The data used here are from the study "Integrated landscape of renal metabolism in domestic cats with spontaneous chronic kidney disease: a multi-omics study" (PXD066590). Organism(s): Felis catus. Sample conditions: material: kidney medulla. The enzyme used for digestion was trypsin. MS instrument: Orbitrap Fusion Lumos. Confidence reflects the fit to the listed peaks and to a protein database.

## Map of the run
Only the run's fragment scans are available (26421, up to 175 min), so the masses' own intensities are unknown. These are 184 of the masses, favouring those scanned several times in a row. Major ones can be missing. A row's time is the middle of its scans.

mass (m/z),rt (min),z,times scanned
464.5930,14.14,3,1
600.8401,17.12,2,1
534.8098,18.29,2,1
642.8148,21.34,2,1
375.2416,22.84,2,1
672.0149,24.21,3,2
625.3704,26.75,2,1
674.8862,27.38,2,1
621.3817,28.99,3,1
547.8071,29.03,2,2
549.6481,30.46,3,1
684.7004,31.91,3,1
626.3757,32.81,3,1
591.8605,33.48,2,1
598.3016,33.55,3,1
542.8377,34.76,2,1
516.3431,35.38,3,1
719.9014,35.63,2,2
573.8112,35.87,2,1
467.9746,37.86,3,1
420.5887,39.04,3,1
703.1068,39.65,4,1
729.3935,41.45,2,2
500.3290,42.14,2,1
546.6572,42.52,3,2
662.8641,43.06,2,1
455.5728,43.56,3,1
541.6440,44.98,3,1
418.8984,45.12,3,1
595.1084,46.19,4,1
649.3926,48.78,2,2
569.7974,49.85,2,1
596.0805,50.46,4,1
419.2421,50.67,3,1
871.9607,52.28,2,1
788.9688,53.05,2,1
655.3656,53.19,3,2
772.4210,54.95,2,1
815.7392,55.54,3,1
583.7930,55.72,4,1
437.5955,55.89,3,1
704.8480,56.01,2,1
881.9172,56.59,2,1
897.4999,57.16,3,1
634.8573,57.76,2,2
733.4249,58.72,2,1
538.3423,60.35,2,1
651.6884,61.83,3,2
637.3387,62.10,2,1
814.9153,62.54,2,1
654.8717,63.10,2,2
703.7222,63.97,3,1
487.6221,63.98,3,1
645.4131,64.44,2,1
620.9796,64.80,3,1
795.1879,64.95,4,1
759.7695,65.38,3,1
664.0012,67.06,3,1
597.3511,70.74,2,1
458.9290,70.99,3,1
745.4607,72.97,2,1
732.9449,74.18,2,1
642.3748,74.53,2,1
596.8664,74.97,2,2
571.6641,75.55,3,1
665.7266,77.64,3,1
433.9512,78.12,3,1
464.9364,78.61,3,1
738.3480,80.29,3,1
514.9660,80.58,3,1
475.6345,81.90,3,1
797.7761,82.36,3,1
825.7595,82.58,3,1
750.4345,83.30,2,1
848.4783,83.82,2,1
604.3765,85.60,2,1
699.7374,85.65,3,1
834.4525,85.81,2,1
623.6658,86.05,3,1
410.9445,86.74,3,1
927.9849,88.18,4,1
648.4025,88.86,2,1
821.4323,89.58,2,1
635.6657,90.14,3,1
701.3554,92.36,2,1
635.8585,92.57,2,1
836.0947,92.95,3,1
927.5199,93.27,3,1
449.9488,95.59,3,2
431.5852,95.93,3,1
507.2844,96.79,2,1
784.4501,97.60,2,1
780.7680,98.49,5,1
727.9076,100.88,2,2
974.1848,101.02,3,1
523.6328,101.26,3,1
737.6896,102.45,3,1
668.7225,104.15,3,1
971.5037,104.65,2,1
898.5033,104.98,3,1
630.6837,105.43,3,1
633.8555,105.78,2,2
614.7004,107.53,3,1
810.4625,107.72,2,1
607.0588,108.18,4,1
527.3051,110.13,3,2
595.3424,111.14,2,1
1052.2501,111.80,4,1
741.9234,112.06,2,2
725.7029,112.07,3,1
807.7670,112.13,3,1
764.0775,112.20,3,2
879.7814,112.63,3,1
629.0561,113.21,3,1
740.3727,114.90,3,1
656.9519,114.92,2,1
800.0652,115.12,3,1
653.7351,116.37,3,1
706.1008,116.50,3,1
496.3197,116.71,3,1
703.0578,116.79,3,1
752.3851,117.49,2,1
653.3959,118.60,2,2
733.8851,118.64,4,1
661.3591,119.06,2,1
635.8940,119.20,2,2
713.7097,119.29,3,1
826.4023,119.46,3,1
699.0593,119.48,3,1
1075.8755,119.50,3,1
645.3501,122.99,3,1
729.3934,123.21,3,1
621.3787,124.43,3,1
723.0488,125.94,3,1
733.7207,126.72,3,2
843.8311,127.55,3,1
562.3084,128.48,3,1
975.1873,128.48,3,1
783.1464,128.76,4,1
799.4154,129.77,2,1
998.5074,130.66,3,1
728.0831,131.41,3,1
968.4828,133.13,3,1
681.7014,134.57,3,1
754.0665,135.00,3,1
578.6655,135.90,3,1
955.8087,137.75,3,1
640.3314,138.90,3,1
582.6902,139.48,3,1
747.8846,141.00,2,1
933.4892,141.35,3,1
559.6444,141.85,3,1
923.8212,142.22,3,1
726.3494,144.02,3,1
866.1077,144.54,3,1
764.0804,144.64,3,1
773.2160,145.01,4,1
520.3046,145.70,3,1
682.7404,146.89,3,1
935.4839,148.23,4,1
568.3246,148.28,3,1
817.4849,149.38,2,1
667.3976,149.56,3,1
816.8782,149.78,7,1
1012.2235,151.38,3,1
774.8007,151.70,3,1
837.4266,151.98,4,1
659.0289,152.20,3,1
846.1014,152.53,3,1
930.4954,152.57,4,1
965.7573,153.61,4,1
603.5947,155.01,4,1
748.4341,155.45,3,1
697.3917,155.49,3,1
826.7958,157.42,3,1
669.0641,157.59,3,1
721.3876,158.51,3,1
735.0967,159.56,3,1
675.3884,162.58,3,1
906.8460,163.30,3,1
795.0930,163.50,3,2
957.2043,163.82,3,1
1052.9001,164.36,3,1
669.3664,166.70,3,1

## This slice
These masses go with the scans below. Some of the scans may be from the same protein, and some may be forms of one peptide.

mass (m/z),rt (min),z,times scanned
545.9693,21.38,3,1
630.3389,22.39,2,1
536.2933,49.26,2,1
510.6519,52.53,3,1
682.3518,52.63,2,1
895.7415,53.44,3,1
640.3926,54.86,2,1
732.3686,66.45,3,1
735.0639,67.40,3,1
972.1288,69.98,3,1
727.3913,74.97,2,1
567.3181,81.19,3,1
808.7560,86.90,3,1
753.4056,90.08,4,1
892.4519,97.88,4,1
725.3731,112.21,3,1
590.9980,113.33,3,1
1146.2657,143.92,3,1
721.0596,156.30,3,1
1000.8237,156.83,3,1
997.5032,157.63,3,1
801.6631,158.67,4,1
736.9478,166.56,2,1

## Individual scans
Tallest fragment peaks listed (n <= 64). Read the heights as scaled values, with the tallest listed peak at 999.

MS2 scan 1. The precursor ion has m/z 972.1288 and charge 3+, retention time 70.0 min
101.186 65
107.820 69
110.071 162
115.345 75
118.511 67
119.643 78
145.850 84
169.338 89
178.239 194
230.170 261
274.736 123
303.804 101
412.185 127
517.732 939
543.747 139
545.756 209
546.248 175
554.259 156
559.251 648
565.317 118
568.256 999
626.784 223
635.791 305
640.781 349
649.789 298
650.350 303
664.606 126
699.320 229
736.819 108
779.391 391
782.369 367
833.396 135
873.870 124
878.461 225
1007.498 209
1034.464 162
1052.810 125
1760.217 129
Match: (+229.16)-ATYGC(+57.02)HDTYVLDGPQEVEC(+57.02)NK(+229.16)
ID confidence: 99%
Protein: Beta-2-glycoprotein 1 (APOH, A0ABI7X0U0)
What each peak is: Imm-H 110.07; intact tag 230.17; internal GPQE 412.19; b7++ 517.73; b8-H2O++ 559.25; b3 565.32; b8++ 568.26; b9-H2O++ 640.78; b9++ 649.79; y3 650.35; b10++ 699.32; y4 779.39; b5 782.37; y5 878.46; y6 1007.50; b7 1034.46

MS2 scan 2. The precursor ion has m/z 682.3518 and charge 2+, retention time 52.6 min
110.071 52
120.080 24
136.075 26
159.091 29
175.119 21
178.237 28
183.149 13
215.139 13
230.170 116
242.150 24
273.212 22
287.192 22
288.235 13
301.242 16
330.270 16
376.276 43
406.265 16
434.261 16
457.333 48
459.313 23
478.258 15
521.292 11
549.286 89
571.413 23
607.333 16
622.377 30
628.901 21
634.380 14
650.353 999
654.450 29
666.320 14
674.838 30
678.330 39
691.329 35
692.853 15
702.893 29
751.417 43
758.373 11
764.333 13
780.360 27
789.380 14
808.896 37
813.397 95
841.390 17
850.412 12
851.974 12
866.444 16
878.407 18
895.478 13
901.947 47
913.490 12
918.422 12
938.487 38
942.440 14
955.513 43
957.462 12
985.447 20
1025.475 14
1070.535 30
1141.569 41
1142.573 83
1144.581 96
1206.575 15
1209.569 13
Match: (+229.16)-GFDEYM(+15.99)K(+229.16)
ID confidence: 90%
Protein: Fatty acid binding protein 5 (A0ABI7W789)
What each peak is: Imm-F 120.08; Imm-Y 136.08; intact tag 230.17; b1 287.19; y1 376.28; a2 406.27; b2 434.26; y2-CH4SO 459.31; a3 521.29; b3 549.29; y3-CH4SO 622.38; precursor-CH4SO++ 650.35; b4 678.33; y4-CH4SO 751.42; a5 813.40; b5 841.39; y5-CH4SO 866.44

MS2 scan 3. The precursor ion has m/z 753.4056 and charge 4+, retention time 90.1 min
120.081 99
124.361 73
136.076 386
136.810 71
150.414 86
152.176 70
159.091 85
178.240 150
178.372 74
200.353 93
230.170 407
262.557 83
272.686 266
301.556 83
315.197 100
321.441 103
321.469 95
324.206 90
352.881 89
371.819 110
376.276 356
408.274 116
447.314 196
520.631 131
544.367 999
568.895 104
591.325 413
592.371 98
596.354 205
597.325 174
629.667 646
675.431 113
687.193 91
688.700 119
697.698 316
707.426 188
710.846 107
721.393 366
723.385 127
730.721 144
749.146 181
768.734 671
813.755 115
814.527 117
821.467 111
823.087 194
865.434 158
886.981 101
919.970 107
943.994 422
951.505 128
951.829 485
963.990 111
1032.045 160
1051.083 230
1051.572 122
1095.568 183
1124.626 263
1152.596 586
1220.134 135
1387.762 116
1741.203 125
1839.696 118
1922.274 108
Match: (+229.16)-EVK(+229.16)C(+57.02)PFPSRPDN(+0.98)GFVNYPAK(+229.16)
ID confidence: 40%
Protein: Beta-2-glycoprotein 1 (APOH, A0ABI7X0U0), if the peptide is right
What each peak is: Imm-F 120.08; Imm-Y 136.08; intact tag 230.17; y3++ 272.69; y1 376.28; b3++ 408.27; y2 447.31; b9+++ 520.63; y3 544.37; b11+++ 591.33; b12+++ 629.67; b14+++ 697.70; y4 707.43; b15+++ 730.72; precursor-NH3++++ 749.15; b16+++ 768.73; y5 821.47; b17+++ 823.09; b12++ 943.99; b13-NH3++ 963.99; b15++ 1095.57; y8 1124.63; b16++ 1152.60

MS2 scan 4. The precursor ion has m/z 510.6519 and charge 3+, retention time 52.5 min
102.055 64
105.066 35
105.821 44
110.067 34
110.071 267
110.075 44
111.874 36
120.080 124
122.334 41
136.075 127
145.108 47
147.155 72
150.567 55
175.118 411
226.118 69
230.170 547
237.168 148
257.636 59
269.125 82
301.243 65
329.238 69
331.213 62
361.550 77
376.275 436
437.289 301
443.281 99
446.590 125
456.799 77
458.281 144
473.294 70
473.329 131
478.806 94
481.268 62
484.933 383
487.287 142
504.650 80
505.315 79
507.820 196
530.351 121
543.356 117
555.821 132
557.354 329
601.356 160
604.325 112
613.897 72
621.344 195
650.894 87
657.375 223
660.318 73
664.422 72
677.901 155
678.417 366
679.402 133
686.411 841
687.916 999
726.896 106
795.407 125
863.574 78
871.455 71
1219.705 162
Match: (+229.16)-VNVDK(+229.16)VLER
ID confidence: 99%
Protein: Vesicle associated membrane protein 3 (VAMP3, A0ABI8A3L0)
What each peak is: Imm-E 102.06; y1 175.12; intact tag 230.17; a1 301.24; b1 329.24; y5++ 437.29; b2 443.28; precursor-H2O+++ 504.65; b5++ 507.82; b6++ 557.35; y8++ 601.36; b7++ 613.90; b4 657.38; b8++ 678.42

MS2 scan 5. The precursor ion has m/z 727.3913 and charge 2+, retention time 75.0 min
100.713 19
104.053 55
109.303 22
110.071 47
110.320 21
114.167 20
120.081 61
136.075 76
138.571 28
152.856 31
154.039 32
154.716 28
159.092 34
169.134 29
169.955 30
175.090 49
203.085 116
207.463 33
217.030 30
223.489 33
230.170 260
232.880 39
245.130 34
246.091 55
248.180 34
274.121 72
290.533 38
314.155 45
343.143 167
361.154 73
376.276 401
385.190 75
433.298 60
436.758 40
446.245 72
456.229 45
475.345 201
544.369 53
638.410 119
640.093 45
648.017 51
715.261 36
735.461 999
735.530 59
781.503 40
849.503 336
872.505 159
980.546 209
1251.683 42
Match: MAASIMNPYVK(+229.16)
ID confidence: 99%
Protein: ATP synthase peripheral stalk subunit OSCP, mitochondrial (ATP5PO, A0ABI7YNG7)
What each peak is: Imm-M 104.05; Imm-Y 136.08; a2 175.09; b2 203.09; intact tag 230.17; internal IM 245.13; internal MN 246.09; b3 274.12; b4-H2O 343.14; b4 361.15; y1 376.28; b5-H2O 456.23; y2 475.35; y3 638.41; y4 735.46; y5 849.50; y6 980.55

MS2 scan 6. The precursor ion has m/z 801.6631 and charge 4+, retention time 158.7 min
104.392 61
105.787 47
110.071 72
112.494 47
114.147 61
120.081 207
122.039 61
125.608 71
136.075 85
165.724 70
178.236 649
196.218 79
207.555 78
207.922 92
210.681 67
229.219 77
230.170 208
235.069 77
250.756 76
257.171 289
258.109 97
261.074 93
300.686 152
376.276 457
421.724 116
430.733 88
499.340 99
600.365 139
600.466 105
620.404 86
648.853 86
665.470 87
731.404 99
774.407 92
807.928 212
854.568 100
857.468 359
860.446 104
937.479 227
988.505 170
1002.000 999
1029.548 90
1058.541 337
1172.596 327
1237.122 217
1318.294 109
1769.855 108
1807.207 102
Match: (+229.16)-ESLQSVDVLREEVC(+57.02)EILDEMSHK(+229.16)
ID confidence: 99%
Protein: Dihydroxyacetone phosphate acyltransferase (GNPAT, A0ABI7XL19)
What each peak is: Imm-H 110.07; intact tag 230.17; y2++ 257.17; y3++ 300.69; y1 376.28; y5-H2O++ 421.72; y3 600.37; y4 731.40; b12++ 807.93; b13++ 857.47; y5 860.45; b14++ 937.48; b7 988.51; b15++ 1002.00; b16++ 1058.54; b18++ 1172.60; b19++ 1237.12

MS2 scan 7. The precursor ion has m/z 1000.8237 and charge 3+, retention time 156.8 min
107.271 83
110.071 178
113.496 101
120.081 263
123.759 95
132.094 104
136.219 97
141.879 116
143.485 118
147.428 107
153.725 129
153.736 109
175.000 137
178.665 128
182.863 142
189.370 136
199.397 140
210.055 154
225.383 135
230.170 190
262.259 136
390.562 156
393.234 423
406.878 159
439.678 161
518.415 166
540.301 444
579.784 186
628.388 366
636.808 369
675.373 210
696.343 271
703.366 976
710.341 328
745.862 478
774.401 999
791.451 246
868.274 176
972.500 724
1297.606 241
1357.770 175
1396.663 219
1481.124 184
Match: (+229.16)-AVLDYHDDNFAIVFAAMGVNMETAR at M+1
ID confidence: 90%
Protein: Vacuolar proton pump subunit B (ATP6V1B1, A0ABI7XNK7)
What each peak is: Imm-H 110.07; Imm-F 120.08; intact tag 230.17; b8++ 579.78; b4 628.39; b9++ 636.81; b10++ 710.34; b11++ 745.86; b5 791.45; y12 1297.61; y13 1396.66

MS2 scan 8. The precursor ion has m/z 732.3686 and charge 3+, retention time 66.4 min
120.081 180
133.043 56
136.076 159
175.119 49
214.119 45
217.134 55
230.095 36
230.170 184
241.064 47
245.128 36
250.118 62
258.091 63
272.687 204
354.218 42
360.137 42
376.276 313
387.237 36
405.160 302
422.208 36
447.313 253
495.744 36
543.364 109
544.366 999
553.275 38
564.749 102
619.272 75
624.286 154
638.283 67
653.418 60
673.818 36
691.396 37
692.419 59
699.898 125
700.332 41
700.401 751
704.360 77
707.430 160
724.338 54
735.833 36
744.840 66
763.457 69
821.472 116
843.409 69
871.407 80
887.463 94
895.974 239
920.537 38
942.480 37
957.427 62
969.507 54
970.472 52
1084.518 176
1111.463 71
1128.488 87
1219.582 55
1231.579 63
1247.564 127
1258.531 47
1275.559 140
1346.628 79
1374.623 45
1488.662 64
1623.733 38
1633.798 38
Match: C(+57.02)PFPSRPDNGFVNYPAK(+229.16)
ID confidence: 99%
Protein: Beta-2-glycoprotein 1 (APOH, A0ABI7X0U0)
What each peak is: Imm-F 120.08; a1 133.04; Imm-Y 136.08; internal VN 214.12; internal PF-CO 217.13; a2 230.10; intact tag 230.17; internal PF 245.13; b2 258.09; y3++ 272.69; y4++ 354.22; y1 376.28; b3 405.16; y2 447.31; y3 544.37; internal PSRPD 553.28; b10++ 564.75; b11++ 638.28; y4 707.43; b13-H2O++ 735.83; b13++ 744.84; y5 821.47; y14-NH3++ 887.46; y14++ 895.97; y6 920.54; b8 957.43; y15++ 969.51; b10-NH3 1111.46; b10 1128.49; a11 1247.56; b11-NH3 1258.53; b11 1275.56; a12 1346.63; b12 1374.62; b13 1488.66

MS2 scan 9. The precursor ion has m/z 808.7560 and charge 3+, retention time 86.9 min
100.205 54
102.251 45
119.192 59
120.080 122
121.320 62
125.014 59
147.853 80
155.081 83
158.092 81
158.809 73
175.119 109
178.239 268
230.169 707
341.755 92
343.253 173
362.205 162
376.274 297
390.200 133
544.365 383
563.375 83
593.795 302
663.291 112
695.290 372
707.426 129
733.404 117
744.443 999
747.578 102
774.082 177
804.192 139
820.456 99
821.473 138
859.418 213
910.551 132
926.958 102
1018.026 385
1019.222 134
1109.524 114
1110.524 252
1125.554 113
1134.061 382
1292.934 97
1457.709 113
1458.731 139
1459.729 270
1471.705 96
Against scan 8, the neutral mass is about 229.16 Da heavier. Recurring here: that scan's y1, y3, y4 and y5. Moved by the same mass, divided by the ion's charge: that scan's b13++ to 859.42.
Match: (+229.16)-C(+57.02)PFPSRPDNGFVNYPAK(+229.16)
ID confidence: 90%
Protein: Beta-2-glycoprotein 1 (APOH, A0ABI7X0U0)
What each peak is: Imm-F 120.08; intact tag 230.17; a1 362.21; y1 376.27; b1 390.20; y3 544.37; b8++ 593.80; y4 707.43; y5 821.47; b13++ 859.42; y16++ 1018.03

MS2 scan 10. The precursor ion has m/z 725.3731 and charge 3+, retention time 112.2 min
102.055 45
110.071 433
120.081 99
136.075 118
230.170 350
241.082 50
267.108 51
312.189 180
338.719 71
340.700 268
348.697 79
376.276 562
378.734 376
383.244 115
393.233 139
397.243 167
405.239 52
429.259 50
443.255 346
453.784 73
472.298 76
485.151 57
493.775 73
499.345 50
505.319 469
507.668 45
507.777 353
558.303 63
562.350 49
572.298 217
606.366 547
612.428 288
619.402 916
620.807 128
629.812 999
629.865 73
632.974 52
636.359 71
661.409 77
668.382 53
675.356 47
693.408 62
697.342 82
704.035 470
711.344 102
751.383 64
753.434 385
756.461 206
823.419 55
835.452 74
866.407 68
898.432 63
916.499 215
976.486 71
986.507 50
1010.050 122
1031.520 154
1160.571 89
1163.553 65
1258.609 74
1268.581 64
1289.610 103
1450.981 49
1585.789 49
Match: (+229.16)-YLLHEEEDYFTEK(+229.16)
ID confidence: 99%
Protein: Dihydroxyacetone phosphate acyltransferase (GNPAT, A0ABI7XL19)
What each peak is: Imm-E 102.06; Imm-H 110.07; Imm-F 120.08; Imm-Y 136.08; intact tag 230.17; internal HE 267.11; y1 376.28; b4++ 378.73; b1 393.23; b5++ 443.26; y2 505.32; b6++ 507.78; b7++ 572.30; y3 606.37; b3 619.40; b8-H2O++ 620.81; b8++ 629.81; b9++ 711.34; y4 753.43; b4 756.46; y5 916.50; y6 1031.52; y7 1160.57; b8 1258.61; y8 1289.61

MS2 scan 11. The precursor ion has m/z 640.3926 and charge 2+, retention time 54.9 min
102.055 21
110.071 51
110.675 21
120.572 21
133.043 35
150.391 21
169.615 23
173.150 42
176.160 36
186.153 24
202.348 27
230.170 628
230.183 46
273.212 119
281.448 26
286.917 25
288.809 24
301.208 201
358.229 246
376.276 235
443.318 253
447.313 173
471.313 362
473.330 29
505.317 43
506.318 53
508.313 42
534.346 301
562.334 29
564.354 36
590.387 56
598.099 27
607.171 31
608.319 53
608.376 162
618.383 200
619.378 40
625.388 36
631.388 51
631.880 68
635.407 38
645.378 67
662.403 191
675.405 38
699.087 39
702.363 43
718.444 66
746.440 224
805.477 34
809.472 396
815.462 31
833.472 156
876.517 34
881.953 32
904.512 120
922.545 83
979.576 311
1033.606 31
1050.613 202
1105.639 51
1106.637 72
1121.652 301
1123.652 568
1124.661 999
Match: (+229.16)-AGIFQSAK(+229.16)
ID confidence: 99%
Protein: Cytochrome c oxidase subunit 6C (A0ABI7Y279)
What each peak is: intact tag 230.17; a1 273.21; b1 301.21; b2 358.23; y1 376.28; a3 443.32; y2 447.31; b3 471.31; y3 534.35; a4 590.39; b4 618.38; precursor-H2O++ 631.39; precursor-NH3++ 631.88; y4-NH3 645.38; y4 662.40; a5 718.44; b5 746.44; a6 805.48; y5 809.47; b6-H2O 815.46; b6 833.47; a7 876.52; b7 904.51; y7 979.58

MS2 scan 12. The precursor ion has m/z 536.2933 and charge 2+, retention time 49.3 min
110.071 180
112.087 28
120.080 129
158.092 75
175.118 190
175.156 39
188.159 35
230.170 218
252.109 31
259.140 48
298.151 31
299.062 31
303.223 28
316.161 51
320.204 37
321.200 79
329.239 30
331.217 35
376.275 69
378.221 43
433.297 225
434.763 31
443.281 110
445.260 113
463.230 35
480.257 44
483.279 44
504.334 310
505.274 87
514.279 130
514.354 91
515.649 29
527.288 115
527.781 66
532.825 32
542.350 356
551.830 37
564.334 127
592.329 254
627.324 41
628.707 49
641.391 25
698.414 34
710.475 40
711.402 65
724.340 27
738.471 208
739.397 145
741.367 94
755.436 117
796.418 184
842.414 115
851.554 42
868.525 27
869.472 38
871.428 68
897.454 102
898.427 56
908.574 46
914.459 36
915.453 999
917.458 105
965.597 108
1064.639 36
Match: (+229.16)-TNFFGTR
ID confidence: 99%
Protein: Carbonyl reductase 1 (A0ABI8AGE4)
What each peak is: Imm-R-NH3 112.09; Imm-F 120.08; y1-NH3 158.09; y1 175.12; intact tag 230.17; y2-NH3 259.14; a1 303.22; y3-NH3 316.16; b1 331.22; b2 445.26; y4-NH3 463.23; y4 480.26; precursor-H2O++ 527.29; precursor-NH3++ 527.78; a3 564.33; b3 592.33; y5 627.32; a4 711.40; y6-NH3 724.34; b4 739.40; y6 741.37; b5 796.42
Likely co-fragmented peptide: (+229.16)-VNVPVIGGHAGK(+229.16), charge 3, m/z 536.00; its peaks: y1 376.28; y2 433.30; b2 443.28; y3 504.33; b3 542.35; y4 641.39; y5 698.41; b5 738.47; y6 755.44; b6 851.55; y7 868.53; b7 908.57; b8 965.60; y9 1064.64

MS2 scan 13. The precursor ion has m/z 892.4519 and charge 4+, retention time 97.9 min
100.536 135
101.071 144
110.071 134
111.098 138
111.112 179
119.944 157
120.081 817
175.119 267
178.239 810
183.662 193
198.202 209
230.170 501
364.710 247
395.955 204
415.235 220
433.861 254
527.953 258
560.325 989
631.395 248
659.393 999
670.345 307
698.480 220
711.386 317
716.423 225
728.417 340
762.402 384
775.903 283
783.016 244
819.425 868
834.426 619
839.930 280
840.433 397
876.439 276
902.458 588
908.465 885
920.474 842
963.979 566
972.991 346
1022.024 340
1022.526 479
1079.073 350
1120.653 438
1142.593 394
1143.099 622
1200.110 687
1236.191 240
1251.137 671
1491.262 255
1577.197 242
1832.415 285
Match: (+229.16)-TQTVC(+57.02)TFTN(+0.98)GALVQHQEWDGK(+229.16)ESTITR
ID confidence: 80%
Runners-up: (+229.16)-TQTVC(+57.02)TFTNGALVQ(+0.98)HQEWDGK(+229.16)ESTITR [15%]
Protein: Fatty acid binding protein 5 (A0ABI7W789)
What each peak is, taking the likeliest candidate: Imm-Q 101.07; Imm-H 110.07; Imm-F 120.08; y1 175.12; intact tag 230.17; b3 560.33; a4 631.40; b4 659.39; y10++ 711.39; y11++ 775.90; b5 819.43; y12++ 839.93; y12++ isotope 840.43; b6-H2O 902.46; y13++ 908.47; b6 920.47; y14-NH3++ 963.98; y15++ 1022.02; y15++ isotope 1022.53; y8 1120.65; y18++ 1142.59; y18++ isotope 1143.10; y19++ 1200.11

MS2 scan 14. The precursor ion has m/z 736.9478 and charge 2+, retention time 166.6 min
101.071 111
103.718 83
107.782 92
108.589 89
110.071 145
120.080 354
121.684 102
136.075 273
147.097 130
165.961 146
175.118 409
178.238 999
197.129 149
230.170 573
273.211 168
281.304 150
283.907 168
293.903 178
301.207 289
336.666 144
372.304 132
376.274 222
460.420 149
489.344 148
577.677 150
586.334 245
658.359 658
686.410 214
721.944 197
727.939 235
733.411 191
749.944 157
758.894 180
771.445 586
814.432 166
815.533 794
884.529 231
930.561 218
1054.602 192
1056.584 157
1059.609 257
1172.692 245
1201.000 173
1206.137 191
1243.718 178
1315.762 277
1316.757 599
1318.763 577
Match: (+229.16)-ALEDLLTSLLR
ID confidence: 99%
Protein: Maestro heat like repeat family member 1 (MROH1, A0ABI7VTE4)
What each peak is: y1 175.12; intact tag 230.17; a1 273.21; b1 301.21; b4 658.36; precursor-H2O++ 727.94; b5 771.45; y7 815.53; b6 884.53; y8 930.56; b8-H2O 1054.60; y9 1059.61; y10 1172.69

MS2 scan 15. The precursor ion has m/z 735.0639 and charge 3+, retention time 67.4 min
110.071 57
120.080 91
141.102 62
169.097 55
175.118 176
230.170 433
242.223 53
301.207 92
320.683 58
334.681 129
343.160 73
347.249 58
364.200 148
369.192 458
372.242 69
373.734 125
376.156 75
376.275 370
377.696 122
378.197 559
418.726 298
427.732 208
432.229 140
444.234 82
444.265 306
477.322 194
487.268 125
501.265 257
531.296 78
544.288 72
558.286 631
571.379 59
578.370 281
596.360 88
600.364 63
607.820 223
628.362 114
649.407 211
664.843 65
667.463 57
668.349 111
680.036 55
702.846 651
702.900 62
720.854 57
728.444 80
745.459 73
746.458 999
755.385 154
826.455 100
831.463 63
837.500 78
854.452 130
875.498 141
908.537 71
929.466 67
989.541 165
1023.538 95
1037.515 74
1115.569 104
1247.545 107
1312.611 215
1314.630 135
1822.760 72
Match: (+229.16)-VN(+0.98)SHSVFNVNEPATTK(+229.16)
ID confidence: 98%
Protein: Dihydroxyacetone phosphate acyltransferase (GNPAT, A0ABI7XL19)
What each peak is: Imm-H 110.07; Imm-F 120.08; internal PA-CO 141.10; internal PA 169.10; intact tag 230.17; b4++ 334.68; internal VNE 343.16; b5-H2O++ 369.19; y5++ 373.73; y1 376.28; b5++ 378.20; b6-H2O++ 418.73; b6++ 427.73; b2 444.27; y2 477.32; b7++ 501.27; b3 531.30; b8++ 558.29; y3 578.37; b9++ 607.82; y4 649.41; b10++ 664.84; b4 668.35; b11-NH3++ 720.85; y5-H2O 728.44; y5 746.46; b5 755.39; a6 826.46; b6 854.45; y6 875.50; y15-NH3++ 929.47; y7 989.54; b8 1115.57

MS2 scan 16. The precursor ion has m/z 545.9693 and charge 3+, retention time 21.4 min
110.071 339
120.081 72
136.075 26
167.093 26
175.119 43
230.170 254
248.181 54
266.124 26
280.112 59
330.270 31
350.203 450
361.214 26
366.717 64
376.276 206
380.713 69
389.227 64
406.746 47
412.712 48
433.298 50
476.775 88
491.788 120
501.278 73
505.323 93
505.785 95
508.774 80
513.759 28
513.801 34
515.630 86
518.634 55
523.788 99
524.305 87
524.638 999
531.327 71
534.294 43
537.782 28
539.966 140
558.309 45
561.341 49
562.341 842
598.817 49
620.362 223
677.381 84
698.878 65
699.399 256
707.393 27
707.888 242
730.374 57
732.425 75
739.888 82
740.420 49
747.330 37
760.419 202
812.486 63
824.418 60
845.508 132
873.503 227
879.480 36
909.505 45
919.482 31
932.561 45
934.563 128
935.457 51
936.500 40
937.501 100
Match: FK(+229.16)DGM(+15.99)LHGEK(+229.16)
ID confidence: 99%
Protein: Beta-2-glycoprotein 1 (APOH, A0ABI7X0U0)
What each peak is: Imm-H 110.07; Imm-F 120.08; intact tag 230.17; y4++ 350.20; y1 376.28; y5++ 406.75; b5++ 412.71; y7-CH4SO++ 476.78; y2 505.32; y7++ 508.77; precursor-CH4SO+++ 524.64; b7++ 537.78; precursor-H2O+++ 539.97; y3 562.34; b3 620.36; b4 677.38; y4 699.40; b5-CH4SO 760.42; y5 812.49; b5 824.42; b6-CH4SO 873.50; a6 909.51; b6 937.50

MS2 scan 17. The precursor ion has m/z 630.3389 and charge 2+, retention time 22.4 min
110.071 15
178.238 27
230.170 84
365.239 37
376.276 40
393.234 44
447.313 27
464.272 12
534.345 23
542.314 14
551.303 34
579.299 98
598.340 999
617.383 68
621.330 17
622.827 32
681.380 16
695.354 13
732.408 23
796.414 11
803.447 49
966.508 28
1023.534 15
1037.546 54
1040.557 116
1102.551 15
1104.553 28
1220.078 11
Match: (+229.16)-YADM(+15.99)SAK(+229.16)
ID confidence: 99%
Protein: ATP synthase peripheral stalk subunit OSCP, mitochondrial (ATP5PO, A0ABI7YNG7)
What each peak is: intact tag 230.17; a1 365.24; y1 376.28; b1 393.23; y2 447.31; b2 464.27; y3 534.35; a3 551.30; b3 579.30; precursor-CH4SO++ 598.34; y4-CH4SO 617.38; precursor-H2O++ 621.33; y4 681.38; y5-CH4SO 732.41; y5 796.41; y6-CH4SO 803.45

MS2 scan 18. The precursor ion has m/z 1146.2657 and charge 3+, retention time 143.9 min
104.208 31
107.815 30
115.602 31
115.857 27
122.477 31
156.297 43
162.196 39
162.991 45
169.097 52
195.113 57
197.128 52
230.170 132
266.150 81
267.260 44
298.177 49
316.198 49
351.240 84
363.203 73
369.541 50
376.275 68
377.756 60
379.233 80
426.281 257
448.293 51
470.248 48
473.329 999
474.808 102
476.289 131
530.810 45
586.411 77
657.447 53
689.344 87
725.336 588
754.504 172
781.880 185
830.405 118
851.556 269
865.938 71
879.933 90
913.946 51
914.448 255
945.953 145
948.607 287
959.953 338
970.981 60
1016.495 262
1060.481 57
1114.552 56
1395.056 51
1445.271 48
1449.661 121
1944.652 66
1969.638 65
Match: (+229.16)-C(+57.02)TEEGRWSVDLPVC(+57.02)LPVTC(+57.02)PPPAIPK(+229.16)
ID confidence: 99%
Protein: Beta-2-glycoprotein 1 (APOH, A0ABI7X0U0)
What each peak is: internal PA 169.10; internal PP 195.11; internal PV 197.13; intact tag 230.17; internal PPA 266.15; internal PVT 298.18; internal PPPA 363.20; y1 376.28; y5++ 377.76; internal PPAI 379.23; y6++ 426.28; y2 473.33; y7++ 474.81; internal PPPAI 476.29; y3 586.41; y4 657.45; b10++ 725.34; y5 754.50; b11++ 781.88; b12++ 830.41; y6 851.56; b13++ 879.93; y7 948.61; b14++ 959.95; b15++ 1016.50; b17++ 1114.55; b10 1449.66

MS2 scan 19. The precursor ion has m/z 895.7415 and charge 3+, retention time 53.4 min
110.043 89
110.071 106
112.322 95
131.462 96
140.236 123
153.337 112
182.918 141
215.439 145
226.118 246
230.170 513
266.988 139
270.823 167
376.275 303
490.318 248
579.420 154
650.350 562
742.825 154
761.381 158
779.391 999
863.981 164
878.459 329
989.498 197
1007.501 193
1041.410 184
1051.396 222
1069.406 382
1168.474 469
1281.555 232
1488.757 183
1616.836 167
Relative to scan 1, the neutral mass is about 229.16 Da lighter. Shared peaks include scan 1's y3, y4, y5 and y6.
Match: ATYGC(+57.02)HDTYVLDGPQEVEC(+57.02)NK(+229.16)
ID confidence: 90%
Protein: Beta-2-glycoprotein 1 (APOH, A0ABI7X0U0)
What each peak is: Imm-H 110.07; internal PQ 226.12; intact tag 230.17; y1 376.28; y2 490.32; y3 650.35; y4-H2O 761.38; y4 779.39; y5 878.46; y6-H2O 989.50; y6 1007.50; a9 1041.41; b9-H2O 1051.40; b9 1069.41; b10 1168.47; b11 1281.56

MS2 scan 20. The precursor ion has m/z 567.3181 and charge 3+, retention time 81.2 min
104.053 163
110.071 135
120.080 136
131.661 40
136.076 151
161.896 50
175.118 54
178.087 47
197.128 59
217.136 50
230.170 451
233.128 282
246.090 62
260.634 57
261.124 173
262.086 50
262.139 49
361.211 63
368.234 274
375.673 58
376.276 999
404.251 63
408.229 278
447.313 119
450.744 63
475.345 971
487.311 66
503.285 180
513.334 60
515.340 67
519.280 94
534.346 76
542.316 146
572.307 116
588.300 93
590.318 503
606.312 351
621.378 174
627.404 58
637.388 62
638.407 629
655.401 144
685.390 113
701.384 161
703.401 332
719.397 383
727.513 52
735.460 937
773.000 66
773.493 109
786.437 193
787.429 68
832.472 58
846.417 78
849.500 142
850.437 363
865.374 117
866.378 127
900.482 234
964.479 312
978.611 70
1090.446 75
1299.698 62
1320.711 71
Match: (+229.16)-MAASIM(+15.99)NPYVK(+229.16) at M+1
ID confidence: 90%
Runners-up: (+229.16)-M(+15.99)AASIMNPYVK(+229.16) at M+1 [10%]
Protein: ATP synthase peripheral stalk subunit OSCP, mitochondrial (ATP5PO, A0ABI7YNG7)
What each peak is, taking the likeliest candidate: Imm-M 104.05; Imm-Y 136.08; intact tag 230.17; internal PY-CO 233.13; internal PY 261.12; internal M(+15.99)N 262.09; b1 361.21; y4++ 368.23; y1 376.28; a2 404.25; y2 475.35; b3 503.29; b4-H2O 572.31; b4 590.32; y3-NH3 621.38; y3 638.41; b5-H2O 685.39; b5 703.40; y4 735.46; b6-CH4SO 786.44; y5-NH3 832.47; y5 849.50; b6 850.44; b7-CH4SO 900.48; b7 964.48; y10-H2O 1320.71

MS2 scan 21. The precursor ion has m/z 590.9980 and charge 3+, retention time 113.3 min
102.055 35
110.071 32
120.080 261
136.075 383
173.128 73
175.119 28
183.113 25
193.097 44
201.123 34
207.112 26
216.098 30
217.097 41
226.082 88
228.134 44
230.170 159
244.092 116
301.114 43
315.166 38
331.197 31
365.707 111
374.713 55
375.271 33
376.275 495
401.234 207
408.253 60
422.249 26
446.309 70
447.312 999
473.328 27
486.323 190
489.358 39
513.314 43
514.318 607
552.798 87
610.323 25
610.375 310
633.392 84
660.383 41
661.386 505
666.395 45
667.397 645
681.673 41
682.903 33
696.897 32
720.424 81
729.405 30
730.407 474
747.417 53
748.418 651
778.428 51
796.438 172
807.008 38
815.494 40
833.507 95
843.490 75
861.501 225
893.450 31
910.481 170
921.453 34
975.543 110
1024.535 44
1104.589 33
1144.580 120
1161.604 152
Match: (+229.16)-GNIFSLNEGYAK(+229.16)
ID confidence: 99%
Protein: Fructose-1,6-bisphosphatase 1 (FBP1, A0ABI7WF20)
What each peak is: Imm-E 102.06; Imm-F 120.08; Imm-Y 136.08; internal SL-CO 173.13; internal SL-H2O 183.11; internal SL 201.12; internal NE-CO 216.10; internal NE-H2O 226.08; internal NI 228.13; intact tag 230.17; internal NE 244.09; internal NEG 301.11; internal SLN 315.17; y1 376.28; b2 401.23; y2 447.31; a3 486.32; b3 514.32; y3 610.38; a4 633.39; b4 661.39; y4 667.40; a5 720.42; b5-H2O 730.41; b5 748.42; y5-H2O 778.43; y5 796.44; a6 833.51; b6-H2O 843.49; b6 861.50; y6-NH3 893.45; y6 910.48; b7 975.54; b8 1104.59; b9-NH3 1144.58; b9 1161.60

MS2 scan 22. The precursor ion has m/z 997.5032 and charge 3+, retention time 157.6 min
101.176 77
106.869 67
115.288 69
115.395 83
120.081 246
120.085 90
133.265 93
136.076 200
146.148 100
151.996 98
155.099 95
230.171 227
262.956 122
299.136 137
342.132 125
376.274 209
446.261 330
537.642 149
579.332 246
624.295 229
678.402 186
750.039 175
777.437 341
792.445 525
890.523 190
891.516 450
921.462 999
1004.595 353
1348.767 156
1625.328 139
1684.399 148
Match: (+229.16)-TTFVNVIASGQFSEDMIPTVGFNMR
ID confidence: 90%
Protein: ADP-ribosylation factor-like protein 8B (ARL8B, A0ABI7W4C8)
What each peak is: Imm-F 120.08; intact tag 230.17; b3 579.33; y5 624.30; b4 678.40; b5 792.45; b6 891.52; y8 921.46; b7 1004.60

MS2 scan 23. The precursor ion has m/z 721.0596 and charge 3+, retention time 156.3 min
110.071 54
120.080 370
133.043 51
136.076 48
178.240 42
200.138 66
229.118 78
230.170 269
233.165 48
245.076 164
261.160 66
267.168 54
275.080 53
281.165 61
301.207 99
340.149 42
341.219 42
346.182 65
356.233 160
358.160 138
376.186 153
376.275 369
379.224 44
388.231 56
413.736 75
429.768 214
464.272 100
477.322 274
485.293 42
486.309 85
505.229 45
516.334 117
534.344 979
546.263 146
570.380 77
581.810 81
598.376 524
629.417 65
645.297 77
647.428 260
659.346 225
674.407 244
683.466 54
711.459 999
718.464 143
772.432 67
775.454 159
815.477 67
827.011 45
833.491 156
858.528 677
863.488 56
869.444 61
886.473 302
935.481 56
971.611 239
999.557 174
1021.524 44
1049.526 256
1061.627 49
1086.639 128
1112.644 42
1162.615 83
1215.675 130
Match: (+229.16)-FSPLTC(+57.02)NLINLLAENGR
ID confidence: 99%
Protein: ATP synthase peripheral stalk subunit OSCP, mitochondrial (ATP5PO, A0ABI7YNG7)
What each peak is: Imm-F 120.08; Imm-C(cam) 133.04; intact tag 230.17; internal NLI 341.22; y3 346.18; b2 464.27; y5 546.26; y6 659.35; b4 674.41; y7 772.43; b5 775.45; y8-NH3 869.44; y8 886.47; b6 935.48; y9 999.56; b7 1049.53; y10 1112.64; b8 1162.62
Likely co-fragmented peptide: (+229.16)-APSIIFIDELDAIGTK(+229.16), charge 3, m/z 721.09; its peaks: y1 376.28; y2 477.32; b3 485.29; y3 534.34; b4 598.38; y4 647.43; b5 711.46; y5 718.46; y6 833.49; b6 858.53; b7 971.61; b8 1086.64; b9 1215.68

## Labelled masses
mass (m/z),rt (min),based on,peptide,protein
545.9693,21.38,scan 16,FK(+229.16)DGM(+15.99)LHGEK(+229.16),APOH
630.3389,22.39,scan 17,(+229.16)-YADM(+15.99)SAK(+229.16),ATP5PO
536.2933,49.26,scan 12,(+229.16)-TNFFGTR,Carbonyl reductase 1 (A0ABI8AGE4)
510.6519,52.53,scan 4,(+229.16)-VNVDK(+229.16)VLER,VAMP3
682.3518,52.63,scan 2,(+229.16)-GFDEYM(+15.99)K(+229.16),Fatty acid binding protein 5 (A0ABI7W789)
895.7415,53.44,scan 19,ATYGC(+57.02)HDTYVLDGPQEVEC(+57.02)NK(+229.16),APOH
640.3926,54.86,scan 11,(+229.16)-AGIFQSAK(+229.16),Cytochrome c oxidase subunit 6C (A0ABI7Y279)
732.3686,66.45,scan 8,C(+57.02)PFPSRPDNGFVNYPAK(+229.16),APOH
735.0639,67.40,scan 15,(+229.16)-VN(+0.98)SHSVFNVNEPATTK(+229.16),GNPAT
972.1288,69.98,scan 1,(+229.16)-ATYGC(+57.02)HDTYVLDGPQEVEC(+57.02)NK(+229.16),APOH
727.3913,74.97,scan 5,MAASIMNPYVK(+229.16),ATP5PO
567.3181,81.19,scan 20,(+229.16)-MAASIM(+15.99)NPYVK(+229.16) at M+1 (site uncertain),ATP5PO
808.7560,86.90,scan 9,(+229.16)-C(+57.02)PFPSRPDNGFVNYPAK(+229.16),APOH
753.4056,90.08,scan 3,(+229.16)-EVK(+229.16)C(+57.02)PFPSRPDN(+0.98)GFVNYPAK(+229.16) (only a guess),"APOH, if the peptide is right"
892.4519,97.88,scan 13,(+229.16)-TQTVC(+57.02)TFTN(+0.98)GALVQHQEWDGK(+229.16)ESTITR (site uncertain),Fatty acid binding protein 5 (A0ABI7W789)
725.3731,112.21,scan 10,(+229.16)-YLLHEEEDYFTEK(+229.16),GNPAT
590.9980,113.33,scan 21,(+229.16)-GNIFSLNEGYAK(+229.16),FBP1
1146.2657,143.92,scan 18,(+229.16)-C(+57.02)TEEGRWSVDLPVC(+57.02)LPVTC(+57.02)PPPAIPK(+229.16),APOH
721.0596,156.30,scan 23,(+229.16)-FSPLTC(+57.02)NLINLLAENGR,ATP5PO
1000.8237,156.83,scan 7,(+229.16)-AVLDYHDDNFAIVFAAMGVNMETAR at M+1,ATP6V1B1
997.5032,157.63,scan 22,(+229.16)-TTFVNVIASGQFSEDMIPTVGFNMR,ARL8B
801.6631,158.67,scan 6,(+229.16)-ESLQSVDVLREEVC(+57.02)EILDEMSHK(+229.16),GNPAT
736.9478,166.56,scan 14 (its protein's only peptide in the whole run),(+229.16)-ALEDLLTSLLR,MROH1 (rests on one peptide)

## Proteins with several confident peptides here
- Scans 1, 8, 9, 16, 18 and 19: 4 peptides of Beta-2-glycoprotein 1 (APOH, A0ABI7X0U0). These scans cover residues 124-149, 205-221, 230-250 and 286-295 of its 345 residues. Scan 3 may belong here too.
- Scans 2 and 13: 2 peptides of Fatty acid binding protein 5 (A0ABI7W789). These scans cover residues 213-219 and 278-304 of its 330 residues.
- Scans 5, 17, 20 and 23: 3 peptides of ATP synthase peripheral stalk subunit OSCP, mitochondrial (ATP5PO, A0ABI7YNG7). These scans cover residues 74-84, 101-117 and 193-199 of its 214 residues.
- Scans 6, 10 and 15: 3 peptides of Dihydroxyacetone phosphate acyltransferase (GNPAT, A0ABI7XL19). These scans cover residues 91-113, 586-598 and 646-661 of its 680 residues.